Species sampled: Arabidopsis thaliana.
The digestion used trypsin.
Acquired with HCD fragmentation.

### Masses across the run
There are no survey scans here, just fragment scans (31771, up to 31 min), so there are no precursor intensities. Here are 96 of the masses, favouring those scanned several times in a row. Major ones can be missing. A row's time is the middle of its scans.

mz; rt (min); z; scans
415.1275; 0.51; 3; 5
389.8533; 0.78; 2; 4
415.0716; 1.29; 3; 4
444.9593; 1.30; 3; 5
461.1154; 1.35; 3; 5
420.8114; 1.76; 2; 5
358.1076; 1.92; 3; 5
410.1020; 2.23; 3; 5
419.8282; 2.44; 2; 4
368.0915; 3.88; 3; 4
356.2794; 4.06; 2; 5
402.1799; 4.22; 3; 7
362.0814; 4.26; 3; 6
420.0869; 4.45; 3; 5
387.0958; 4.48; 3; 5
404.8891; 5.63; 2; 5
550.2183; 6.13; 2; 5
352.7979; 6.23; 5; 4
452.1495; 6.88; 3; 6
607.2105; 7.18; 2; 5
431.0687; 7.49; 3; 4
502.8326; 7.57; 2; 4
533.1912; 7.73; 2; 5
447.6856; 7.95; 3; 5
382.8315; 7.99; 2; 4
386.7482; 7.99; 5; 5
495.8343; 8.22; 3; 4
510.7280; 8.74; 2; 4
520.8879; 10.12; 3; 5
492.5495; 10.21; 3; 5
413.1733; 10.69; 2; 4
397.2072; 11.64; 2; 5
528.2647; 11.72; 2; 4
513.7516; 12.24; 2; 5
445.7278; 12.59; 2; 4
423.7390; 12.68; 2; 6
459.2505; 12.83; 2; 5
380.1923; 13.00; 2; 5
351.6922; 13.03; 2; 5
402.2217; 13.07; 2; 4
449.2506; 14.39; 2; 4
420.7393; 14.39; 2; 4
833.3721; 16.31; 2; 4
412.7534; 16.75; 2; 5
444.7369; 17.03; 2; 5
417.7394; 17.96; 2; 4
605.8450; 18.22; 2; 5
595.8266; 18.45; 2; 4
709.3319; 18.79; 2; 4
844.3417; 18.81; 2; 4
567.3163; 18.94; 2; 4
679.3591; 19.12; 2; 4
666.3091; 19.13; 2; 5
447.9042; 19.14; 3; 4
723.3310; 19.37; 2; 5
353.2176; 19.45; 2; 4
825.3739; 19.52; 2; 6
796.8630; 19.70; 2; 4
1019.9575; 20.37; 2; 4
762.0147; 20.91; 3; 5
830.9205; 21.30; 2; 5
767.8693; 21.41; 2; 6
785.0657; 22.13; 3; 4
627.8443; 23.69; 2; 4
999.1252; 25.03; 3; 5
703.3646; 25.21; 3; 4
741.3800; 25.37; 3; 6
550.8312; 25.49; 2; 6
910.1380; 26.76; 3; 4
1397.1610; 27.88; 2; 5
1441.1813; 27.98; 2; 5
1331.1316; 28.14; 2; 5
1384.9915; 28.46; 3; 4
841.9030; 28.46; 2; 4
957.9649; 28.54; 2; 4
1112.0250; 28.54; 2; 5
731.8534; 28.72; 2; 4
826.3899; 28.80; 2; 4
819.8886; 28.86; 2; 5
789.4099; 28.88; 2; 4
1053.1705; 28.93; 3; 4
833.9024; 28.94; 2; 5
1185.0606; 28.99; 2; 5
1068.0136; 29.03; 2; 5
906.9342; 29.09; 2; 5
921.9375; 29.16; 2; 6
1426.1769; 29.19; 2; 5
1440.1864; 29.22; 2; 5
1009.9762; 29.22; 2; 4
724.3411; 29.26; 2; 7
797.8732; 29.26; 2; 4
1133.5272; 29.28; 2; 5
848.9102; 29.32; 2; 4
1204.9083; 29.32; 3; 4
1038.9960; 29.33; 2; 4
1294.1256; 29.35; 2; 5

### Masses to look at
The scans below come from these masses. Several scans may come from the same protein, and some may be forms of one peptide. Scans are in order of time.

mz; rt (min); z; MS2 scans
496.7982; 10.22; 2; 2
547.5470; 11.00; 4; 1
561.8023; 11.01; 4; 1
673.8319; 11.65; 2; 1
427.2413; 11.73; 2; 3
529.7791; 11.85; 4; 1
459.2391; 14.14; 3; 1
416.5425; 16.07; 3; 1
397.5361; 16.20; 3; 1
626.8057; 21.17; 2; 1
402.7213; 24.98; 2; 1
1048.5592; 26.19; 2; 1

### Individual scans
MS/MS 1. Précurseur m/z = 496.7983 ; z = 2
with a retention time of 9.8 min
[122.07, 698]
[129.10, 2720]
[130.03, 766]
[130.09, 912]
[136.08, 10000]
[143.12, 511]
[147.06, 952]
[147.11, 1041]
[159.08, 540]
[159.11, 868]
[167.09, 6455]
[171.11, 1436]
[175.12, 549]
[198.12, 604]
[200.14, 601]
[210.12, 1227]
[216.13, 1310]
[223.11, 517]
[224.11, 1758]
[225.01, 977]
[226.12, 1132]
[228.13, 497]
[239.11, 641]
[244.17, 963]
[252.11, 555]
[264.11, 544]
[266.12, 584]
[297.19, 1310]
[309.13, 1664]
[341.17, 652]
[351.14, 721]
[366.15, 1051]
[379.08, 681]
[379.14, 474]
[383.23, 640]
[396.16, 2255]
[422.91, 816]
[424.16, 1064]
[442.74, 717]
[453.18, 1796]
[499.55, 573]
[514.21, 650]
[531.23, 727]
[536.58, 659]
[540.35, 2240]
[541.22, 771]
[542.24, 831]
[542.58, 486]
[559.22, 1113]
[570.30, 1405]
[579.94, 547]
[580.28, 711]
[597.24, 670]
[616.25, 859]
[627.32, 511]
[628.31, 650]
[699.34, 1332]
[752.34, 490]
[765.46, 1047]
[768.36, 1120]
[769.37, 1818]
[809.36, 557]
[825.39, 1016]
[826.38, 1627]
Marked peaks: 129.10 [a1], 130.09 [y1-NH3], 147.11 [y1], 200.14 [a2], 210.12 [b2-H2O], 228.13 [b2], 244.17 [y2], 297.19 [a3], 383.23 [y7++], 540.35 [y5], 765.46 [y7]
Proposed sequence: K[Formyl]APQPAKPK
Reliability: 25%
From: Probable elongation factor 1-gamma 2 (At1g57720, Q9FVT2), if the peptide is right

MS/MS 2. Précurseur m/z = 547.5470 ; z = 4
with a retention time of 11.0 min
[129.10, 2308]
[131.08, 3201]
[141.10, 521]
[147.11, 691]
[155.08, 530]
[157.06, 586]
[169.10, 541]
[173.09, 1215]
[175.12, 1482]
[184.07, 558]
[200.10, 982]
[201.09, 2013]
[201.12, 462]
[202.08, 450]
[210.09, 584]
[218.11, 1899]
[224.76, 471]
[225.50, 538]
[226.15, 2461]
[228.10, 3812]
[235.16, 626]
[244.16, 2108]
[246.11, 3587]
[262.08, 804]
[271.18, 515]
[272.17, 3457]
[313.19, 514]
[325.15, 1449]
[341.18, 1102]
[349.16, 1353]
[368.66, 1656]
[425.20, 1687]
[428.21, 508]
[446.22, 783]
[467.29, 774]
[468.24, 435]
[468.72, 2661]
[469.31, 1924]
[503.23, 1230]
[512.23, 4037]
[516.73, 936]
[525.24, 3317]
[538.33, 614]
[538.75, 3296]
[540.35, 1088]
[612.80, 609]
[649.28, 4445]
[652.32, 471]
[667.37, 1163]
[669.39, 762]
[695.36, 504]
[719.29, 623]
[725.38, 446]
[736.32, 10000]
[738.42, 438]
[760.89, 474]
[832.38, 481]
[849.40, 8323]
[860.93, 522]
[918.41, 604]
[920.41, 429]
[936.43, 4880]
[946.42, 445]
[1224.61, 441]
Marked peaks: 129.10 [y1-H2O], 147.11 [y1], 226.15 [y2-H2O], 235.16 [y4++], 244.16 [y2], 271.18 [b3], 467.29 [b5], 469.31 [y4], 538.33 [b6], 540.35 [y5], 612.80 [y11++], 667.37 [b7], 669.39 [y6], 695.36 [b14++], 725.38 [y13++], 738.42 [b8], 760.89 [y14++], 860.93 [y16++], 1224.61 [y11]
Proposed sequence: KAAPVAEAPKPAEEEEAPKPK
Reliability: 90%
From: Probable elongation factor 1-gamma 2 (At1g57720, Q9FVT2)

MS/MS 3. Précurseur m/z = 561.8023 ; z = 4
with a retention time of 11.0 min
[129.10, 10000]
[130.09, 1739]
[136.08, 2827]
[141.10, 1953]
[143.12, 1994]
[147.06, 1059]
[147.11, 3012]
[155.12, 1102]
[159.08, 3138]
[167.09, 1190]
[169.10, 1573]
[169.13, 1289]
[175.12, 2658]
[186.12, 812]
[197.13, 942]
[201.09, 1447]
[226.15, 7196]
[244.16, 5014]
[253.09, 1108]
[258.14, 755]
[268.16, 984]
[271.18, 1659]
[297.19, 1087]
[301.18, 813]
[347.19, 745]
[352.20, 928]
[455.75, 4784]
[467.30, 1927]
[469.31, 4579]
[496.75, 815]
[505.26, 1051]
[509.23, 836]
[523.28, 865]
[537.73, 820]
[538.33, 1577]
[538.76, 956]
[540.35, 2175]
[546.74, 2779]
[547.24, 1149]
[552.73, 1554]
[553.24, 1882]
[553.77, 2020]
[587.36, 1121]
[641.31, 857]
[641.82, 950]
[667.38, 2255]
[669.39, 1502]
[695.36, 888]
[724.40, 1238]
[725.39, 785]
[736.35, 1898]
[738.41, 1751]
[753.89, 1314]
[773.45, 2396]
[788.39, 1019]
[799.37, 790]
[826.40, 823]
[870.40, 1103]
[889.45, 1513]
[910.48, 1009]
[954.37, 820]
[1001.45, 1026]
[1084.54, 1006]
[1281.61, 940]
Marked peaks: 129.10 [y1-H2O], 130.09 [y1-NH3], 147.11 [y1], 226.15 [y2-H2O], 244.16 [y2], 268.16 [int. APV], 271.18 [b3], 297.19 [int. APK], 467.30 [b5], 469.31 [y4], 523.28 [int. PKPAE], 538.33 [b6], 540.35 [y5], 641.31 [y11++], 641.82 [y11++ iso1], 667.38 [b7], 669.39 [y6], 695.36 [b14++], 738.41 [b8], 753.89 [y13++], 788.39 [b15++], 889.45 [y16++]
Proposed sequence: KAAPVAEAPKPAEEE[Carbamidomethyl]EAPKPK
Reliability: 35%
Not ruled out: KAAPVAEAPKPAE[Carbamidomethyl]EEEAPKPK [20%]; KAAPVAEAPKPAEE[Carbamidomethyl]EEAPKPK [20%]
From: Probable elongation factor 1-gamma 2 (At1g57720, Q9FVT2), if the peptide is right

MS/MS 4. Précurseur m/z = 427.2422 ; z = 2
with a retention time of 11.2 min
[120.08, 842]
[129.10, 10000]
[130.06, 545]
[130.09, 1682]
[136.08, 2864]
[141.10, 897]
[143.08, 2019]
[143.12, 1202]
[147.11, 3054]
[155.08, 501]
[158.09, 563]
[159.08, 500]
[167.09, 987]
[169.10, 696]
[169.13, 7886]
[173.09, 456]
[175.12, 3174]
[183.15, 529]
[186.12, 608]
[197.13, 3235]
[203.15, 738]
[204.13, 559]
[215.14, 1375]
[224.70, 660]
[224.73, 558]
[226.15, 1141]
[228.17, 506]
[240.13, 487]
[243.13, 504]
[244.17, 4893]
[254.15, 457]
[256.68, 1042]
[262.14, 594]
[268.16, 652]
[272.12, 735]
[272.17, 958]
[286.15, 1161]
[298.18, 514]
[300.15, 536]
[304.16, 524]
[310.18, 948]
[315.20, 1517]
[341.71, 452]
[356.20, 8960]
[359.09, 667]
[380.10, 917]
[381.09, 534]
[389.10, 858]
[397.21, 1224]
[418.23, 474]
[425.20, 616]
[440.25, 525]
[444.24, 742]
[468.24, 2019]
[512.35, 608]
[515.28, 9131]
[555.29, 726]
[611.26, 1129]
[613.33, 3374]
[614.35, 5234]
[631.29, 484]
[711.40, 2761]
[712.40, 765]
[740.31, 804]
Marked peaks: 129.10 [y1-H2O], 130.09 [y1-NH3], 143.08 [b2], 147.11 [y1], 226.15 [y2-H2O], 240.13 [b3], 244.17 [y2], 268.16 [int. APV], 272.12 [int. AEA], 300.15 [int. VAE], 315.20 [y3], 356.20 [y7++], 397.21 [int. PVAE], 444.24 [y4], 468.24 [int. PVAEA], 515.28 [y5], 614.35 [y6], 711.40 [y7]
Proposed sequence: AAPVAEAPK
Reliability: 99%
From: Probable elongation factor 1-gamma 2 (At1g57720, Q9FVT2)

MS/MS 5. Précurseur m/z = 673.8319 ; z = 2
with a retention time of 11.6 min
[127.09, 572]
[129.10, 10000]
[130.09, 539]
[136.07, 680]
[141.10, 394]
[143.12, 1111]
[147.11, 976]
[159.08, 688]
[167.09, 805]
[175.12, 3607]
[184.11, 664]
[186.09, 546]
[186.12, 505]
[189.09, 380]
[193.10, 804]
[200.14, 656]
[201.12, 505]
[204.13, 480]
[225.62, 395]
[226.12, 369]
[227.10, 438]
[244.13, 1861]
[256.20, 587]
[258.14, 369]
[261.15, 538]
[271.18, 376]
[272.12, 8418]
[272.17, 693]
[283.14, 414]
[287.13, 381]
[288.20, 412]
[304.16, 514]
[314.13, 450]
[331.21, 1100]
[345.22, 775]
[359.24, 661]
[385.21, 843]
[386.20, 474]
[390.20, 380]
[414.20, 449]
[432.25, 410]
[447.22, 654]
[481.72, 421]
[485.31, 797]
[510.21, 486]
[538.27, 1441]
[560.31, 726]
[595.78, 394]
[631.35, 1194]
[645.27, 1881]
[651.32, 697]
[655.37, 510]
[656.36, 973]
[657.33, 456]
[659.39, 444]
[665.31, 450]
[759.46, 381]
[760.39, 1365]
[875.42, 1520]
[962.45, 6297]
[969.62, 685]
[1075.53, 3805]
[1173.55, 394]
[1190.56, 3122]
Marked peaks: 129.10 [a1], 175.12 [y1], 201.12 [int. IS], 244.13 [a2], 258.14 [int. KE], 272.12 [b2], 287.13 [y2-NH3], 304.16 [y2], 385.21 [b3], 386.20 [int. QKE], 432.25 [y3], 481.72 [y8++], 538.27 [y9++], 560.31 [y4], 595.78 [y10++], 631.35 [y5], 665.31 [precursor-NH3++], 760.39 [y6], 875.42 [y7], 962.45 [y8], 1075.53 [y9], 1190.56 [y10]
Proposed sequence: [Carbamidomethyl]-VDISDEAQKER
Reliability: 80%
From: Probable elongation factor 1-gamma 2 (At1g57720, Q9FVT2) (or a close relative), if the peptide is right

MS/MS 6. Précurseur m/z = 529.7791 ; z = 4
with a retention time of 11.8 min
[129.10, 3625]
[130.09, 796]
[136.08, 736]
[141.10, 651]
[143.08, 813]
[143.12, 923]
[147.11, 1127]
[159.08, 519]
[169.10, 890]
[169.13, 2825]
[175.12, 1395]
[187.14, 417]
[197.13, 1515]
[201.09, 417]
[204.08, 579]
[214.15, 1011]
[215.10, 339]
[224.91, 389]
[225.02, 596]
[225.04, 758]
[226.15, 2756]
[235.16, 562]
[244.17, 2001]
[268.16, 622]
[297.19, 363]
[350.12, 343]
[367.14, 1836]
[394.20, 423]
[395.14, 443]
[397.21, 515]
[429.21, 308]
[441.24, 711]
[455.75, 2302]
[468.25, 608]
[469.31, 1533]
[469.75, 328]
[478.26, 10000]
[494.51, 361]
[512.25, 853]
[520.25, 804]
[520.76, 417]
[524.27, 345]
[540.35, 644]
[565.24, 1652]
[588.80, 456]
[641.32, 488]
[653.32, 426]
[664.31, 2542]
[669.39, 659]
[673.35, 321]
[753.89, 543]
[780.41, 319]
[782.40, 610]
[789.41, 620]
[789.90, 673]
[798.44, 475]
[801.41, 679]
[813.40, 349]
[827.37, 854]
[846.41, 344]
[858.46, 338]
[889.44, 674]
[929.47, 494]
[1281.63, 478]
Marked peaks: 129.10 [y1-H2O], 130.09 [y1-NH3], 143.08 [b2], 147.11 [y1], 226.15 [y2-H2O], 235.16 [y4++], 244.17 [y2], 469.31 [y4], 540.35 [y5], 641.32 [y11++], 669.39 [y6], 753.89 [y13++], 780.41 [y7-H2O], 789.41 [y14++], 798.44 [y7], 889.44 [y16++], 1281.63 [y11]
Proposed sequence: AAPVAEAPKPAE[Carbamidomethyl]EEEAPKPK
Reliability: 35%
Not ruled out: AAPVAEAPKPAEE[Carbamidomethyl]EEAPKPK [35%]
From: Probable elongation factor 1-gamma 2 (At1g57720, Q9FVT2), if the peptide is right

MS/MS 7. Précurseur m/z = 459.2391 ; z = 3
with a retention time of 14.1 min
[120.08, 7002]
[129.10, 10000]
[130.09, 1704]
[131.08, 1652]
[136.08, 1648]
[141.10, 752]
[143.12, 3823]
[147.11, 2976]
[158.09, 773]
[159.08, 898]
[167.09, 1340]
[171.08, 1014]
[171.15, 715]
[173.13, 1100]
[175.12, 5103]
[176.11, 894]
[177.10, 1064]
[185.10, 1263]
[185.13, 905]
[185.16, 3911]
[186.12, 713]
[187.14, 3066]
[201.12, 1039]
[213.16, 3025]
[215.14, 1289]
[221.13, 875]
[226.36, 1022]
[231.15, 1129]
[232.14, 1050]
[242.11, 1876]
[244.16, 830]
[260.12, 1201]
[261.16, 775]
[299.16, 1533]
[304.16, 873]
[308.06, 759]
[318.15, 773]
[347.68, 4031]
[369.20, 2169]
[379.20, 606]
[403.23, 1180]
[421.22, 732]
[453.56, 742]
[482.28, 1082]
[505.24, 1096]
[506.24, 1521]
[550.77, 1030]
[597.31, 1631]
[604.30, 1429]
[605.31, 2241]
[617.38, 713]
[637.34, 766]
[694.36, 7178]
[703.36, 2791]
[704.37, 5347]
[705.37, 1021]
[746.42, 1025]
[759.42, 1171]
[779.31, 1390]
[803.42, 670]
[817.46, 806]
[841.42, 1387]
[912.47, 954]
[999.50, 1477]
Marked peaks: 120.08 [immonium F], 158.09 [y1-NH3], 175.12 [y1], 242.11 [int. TSA-H2O], 260.12 [int. TSA], 299.16 [y4++], 304.16 [y2], 347.68 [y5++], 403.23 [y3], 421.22 [y6++], 453.56 [precursor-NH3+++], 550.77 [y9++], 597.31 [y4], 694.36 [y5], 841.42 [y6], 912.47 [y7], 999.50 [y8]
Proposed sequence: KFTSAFPH[Carbamidomethyl]VER
Reliability: 90%
From: Probable elongation factor 1-gamma 2 (At1g57720, Q9FVT2)

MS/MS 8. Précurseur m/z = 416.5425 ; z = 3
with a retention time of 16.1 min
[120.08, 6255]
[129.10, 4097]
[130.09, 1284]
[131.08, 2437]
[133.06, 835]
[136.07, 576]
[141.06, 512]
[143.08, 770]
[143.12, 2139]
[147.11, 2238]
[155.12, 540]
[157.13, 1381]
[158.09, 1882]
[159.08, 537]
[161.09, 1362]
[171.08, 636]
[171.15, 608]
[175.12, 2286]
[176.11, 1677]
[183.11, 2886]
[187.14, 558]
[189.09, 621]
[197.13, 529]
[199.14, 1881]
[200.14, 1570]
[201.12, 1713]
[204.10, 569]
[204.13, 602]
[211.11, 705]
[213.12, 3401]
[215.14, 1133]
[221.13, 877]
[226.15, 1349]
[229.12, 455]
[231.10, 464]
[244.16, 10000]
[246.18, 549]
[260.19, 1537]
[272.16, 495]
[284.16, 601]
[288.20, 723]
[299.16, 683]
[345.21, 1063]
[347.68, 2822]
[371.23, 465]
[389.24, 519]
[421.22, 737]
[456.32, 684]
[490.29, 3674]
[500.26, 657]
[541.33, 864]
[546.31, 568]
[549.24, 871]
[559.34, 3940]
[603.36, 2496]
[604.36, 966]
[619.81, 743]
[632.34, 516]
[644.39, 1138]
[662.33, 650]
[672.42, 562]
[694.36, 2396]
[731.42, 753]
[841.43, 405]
Compared with scan 7, this peptide measures about 128.09 Da lighter. Shared peaks include scan 7's y1, y4++, y5, y5++, y6 and y6++.
Marked peaks: 120.08 [immonium F], 158.09 [y1-NH3], 175.12 [y1], 221.13 [a2], 299.16 [y4++], 347.68 [y5++], 421.22 [y6++], 694.36 [y5], 841.43 [y6]
Proposed sequence: FTSAFPH[Carbamidomethyl]VER
Reliability: 55%
Not ruled out: FTSAFPHVE[Carbamidomethyl]R [15%]
From: Probable elongation factor 1-gamma 2 (At1g57720, Q9FVT2), if the peptide is right

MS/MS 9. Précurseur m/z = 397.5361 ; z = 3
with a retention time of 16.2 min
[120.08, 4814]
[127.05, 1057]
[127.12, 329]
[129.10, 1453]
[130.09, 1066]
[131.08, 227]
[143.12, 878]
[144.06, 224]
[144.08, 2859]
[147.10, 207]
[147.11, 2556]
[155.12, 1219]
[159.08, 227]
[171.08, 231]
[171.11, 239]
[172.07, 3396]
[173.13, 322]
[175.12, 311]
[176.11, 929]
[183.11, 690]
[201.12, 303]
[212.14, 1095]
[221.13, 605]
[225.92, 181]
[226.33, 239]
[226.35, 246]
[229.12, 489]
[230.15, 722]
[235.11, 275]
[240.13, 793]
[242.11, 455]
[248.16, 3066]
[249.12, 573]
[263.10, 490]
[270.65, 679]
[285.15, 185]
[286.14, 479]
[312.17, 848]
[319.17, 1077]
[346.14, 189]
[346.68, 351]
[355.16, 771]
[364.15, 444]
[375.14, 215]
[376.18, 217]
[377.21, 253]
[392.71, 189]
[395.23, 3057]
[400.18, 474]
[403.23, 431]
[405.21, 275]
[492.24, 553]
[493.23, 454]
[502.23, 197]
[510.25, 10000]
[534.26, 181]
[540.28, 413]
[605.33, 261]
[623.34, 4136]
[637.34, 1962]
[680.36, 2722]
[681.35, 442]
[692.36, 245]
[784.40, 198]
Marked peaks: 120.08 [immonium F], 175.12 [y1], 221.13 [a2], 249.12 [b2], 270.65 [y4++], 319.17 [y5++], 392.71 [y6++], 403.23 [y3], 540.28 [y4], 637.34 [y5], 784.40 [y6]
Proposed sequence: FTSAFPHVER
Reliability: 99%
From: Probable elongation factor 1-gamma 2 (At1g57720, Q9FVT2)

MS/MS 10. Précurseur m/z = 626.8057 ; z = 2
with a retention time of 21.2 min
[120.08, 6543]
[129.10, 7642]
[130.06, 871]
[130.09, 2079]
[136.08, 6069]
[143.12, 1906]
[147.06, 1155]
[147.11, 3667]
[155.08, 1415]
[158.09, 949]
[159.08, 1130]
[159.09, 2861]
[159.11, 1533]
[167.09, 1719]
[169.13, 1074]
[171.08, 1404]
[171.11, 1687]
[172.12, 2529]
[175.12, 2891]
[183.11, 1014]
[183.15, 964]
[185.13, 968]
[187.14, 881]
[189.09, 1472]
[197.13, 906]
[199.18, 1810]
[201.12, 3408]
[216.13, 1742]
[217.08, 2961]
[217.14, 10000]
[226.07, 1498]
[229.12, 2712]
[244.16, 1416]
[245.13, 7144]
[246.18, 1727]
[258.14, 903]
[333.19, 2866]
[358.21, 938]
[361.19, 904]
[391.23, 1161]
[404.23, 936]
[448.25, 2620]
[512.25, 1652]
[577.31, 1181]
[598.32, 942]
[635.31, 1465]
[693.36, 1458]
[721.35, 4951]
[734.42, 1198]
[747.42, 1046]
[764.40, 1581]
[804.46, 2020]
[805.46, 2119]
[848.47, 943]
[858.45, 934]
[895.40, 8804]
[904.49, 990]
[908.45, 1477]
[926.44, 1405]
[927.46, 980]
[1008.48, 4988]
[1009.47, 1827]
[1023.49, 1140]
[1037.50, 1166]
Marked peaks: 120.08 [immonium F], 129.10 [y1-H2O], 130.09 [y1-NH3], 147.11 [y1], 217.14 [a2], 245.13 [b2], 358.21 [b3], 391.23 [y3], 448.25 [y4], 721.35 [y7], 895.40 [y8], 1008.48 [y9]
Proposed sequence: MLIC[Propionamide]GSEGPFK
Reliability: 90%
From: Probable elongation factor 1-gamma 2 (At1g57720, Q9FVT2) (or a close relative)

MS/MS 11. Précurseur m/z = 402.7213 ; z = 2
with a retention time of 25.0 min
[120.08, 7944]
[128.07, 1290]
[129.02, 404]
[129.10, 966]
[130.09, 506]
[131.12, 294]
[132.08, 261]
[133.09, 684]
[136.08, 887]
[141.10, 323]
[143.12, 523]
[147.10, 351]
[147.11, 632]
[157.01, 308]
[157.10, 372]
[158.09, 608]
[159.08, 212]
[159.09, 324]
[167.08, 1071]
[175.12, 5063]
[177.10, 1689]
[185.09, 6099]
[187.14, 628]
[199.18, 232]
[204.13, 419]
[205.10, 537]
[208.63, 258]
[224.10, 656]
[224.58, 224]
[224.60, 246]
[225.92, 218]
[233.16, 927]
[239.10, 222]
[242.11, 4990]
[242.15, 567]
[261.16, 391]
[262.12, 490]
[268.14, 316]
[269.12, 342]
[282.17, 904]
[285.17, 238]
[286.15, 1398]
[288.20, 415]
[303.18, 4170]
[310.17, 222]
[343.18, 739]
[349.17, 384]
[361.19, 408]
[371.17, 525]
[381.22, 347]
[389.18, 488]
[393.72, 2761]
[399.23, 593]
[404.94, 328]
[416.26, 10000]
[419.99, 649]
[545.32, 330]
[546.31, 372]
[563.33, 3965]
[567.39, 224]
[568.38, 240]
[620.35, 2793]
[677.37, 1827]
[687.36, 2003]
Marked peaks: 120.08 [immonium F], 128.07 [b1], 157.10 [a2], 158.09 [y1-NH3], 167.08 [b2-H2O], 175.12 [y1], 177.10 [int. GF-CO], 185.09 [b2], 205.10 [int. GF], 224.10 [b3-H2O], 233.16 [int. FL-CO], 242.11 [b3], 242.15 [int. LQ], 261.16 [int. FL], 262.12 [int. GGF], 282.17 [y4++], 285.17 [y2-H2O], 286.15 [y2-NH3], 303.18 [y2], 361.19 [a4], 371.17 [b4-H2O], 389.18 [b4], 393.72 [precursor-H2O++], 399.23 [y3-NH3], 416.26 [y3], 545.32 [y4-H2O], 546.31 [y4-NH3], 563.33 [y4], 620.35 [y5], 677.37 [y6]
Proposed sequence: [Formyl]-VGGFLQR
Reliability: 90%
From: Probable elongation factor 1-gamma 2 (At1g57720, Q9FVT2) (or a close relative)

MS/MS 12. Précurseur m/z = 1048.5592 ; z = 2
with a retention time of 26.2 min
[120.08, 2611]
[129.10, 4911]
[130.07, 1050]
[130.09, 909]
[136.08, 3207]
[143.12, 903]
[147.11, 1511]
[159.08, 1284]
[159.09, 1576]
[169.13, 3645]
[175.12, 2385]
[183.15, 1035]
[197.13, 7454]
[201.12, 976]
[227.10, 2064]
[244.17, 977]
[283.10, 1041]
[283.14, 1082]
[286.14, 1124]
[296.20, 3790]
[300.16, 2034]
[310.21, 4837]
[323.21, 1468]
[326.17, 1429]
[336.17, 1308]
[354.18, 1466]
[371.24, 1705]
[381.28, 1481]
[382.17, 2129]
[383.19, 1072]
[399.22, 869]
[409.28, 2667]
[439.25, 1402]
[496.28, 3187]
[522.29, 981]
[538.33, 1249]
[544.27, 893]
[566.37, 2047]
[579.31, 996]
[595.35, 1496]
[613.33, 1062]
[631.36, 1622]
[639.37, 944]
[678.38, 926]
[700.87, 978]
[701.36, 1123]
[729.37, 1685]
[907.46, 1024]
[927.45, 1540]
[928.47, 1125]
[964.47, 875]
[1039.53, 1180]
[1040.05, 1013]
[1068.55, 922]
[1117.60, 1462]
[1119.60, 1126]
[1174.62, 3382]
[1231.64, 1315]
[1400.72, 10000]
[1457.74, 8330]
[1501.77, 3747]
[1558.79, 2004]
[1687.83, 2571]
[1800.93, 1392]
Marked peaks: 120.08 [immonium F], 169.13 [a2], 175.12 [y1], 197.13 [b2], 296.20 [b3], 310.21 [int. PVL], 381.28 [a4], 409.28 [b4], 439.25 [int. PVLE], 538.33 [b5], 631.36 [y6], 639.37 [b6], 729.37 [y13++], 907.46 [y8], 1040.05 [precursor-NH3++], 1117.60 [y10], 1174.62 [y11], 1457.74 [y13], 1558.79 [y14], 1687.83 [y15]
Proposed sequence: VPVLETPE[Carbamidomethyl]GPIFESNAIAR
Reliability: 40%
Not ruled out: VPVLE[Carbamidomethyl]TPEGPIFESNAIAR [20%]; VPVLETPEGPIFE[Carbamidomethyl]SNAIAR [5%]
From: Probable elongation factor 1-gamma 2 (At1g57720, Q9FVT2), if the peptide is right

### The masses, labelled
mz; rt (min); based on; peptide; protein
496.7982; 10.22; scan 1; K[Formyl]APQPAKPK (only a guess); At1g57720, if the peptide is right
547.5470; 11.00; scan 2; KAAPVAEAPKPAEEEEAPKPK; At1g57720
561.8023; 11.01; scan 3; KAAPVAEAPKPAEEE[Carbamidomethyl]EAPKPK (only a guess); At1g57720, if the peptide is right
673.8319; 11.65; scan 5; [Carbamidomethyl]-VDISDEAQKER (uncertain); At1g57720 (or a close relative), if the peptide is right
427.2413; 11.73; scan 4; AAPVAEAPK; At1g57720
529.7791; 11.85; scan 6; AAPVAEAPKPAE[Carbamidomethyl]EEEAPKPK (only a guess); At1g57720, if the peptide is right
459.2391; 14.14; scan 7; KFTSAFPH[Carbamidomethyl]VER; At1g57720
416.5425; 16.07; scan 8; FTSAFPH[Carbamidomethyl]VER (uncertain); At1g57720, if the peptide is right
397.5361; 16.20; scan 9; FTSAFPHVER; At1g57720
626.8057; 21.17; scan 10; MLIC[Propionamide]GSEGPFK; At1g57720 (or a close relative)
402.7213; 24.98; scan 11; [Formyl]-VGGFLQR; At1g57720 (or a close relative)
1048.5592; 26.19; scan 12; VPVLETPE[Carbamidomethyl]GPIFESNAIAR (only a guess); At1g57720, if the peptide is right

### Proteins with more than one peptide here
- Scans 2, 4, 7, 9, 10 and 11: 6 peptides of Probable elongation factor 1-gamma 2 (At1g57720, Q9FVT2). These scans cover residues 178-188, 232-252, 321-327 and 339-349 of its 413 residues. 2 of the peptides could also come from a close relative. Scans 1, 3, 5, 6, 8 and 12 may belong here too.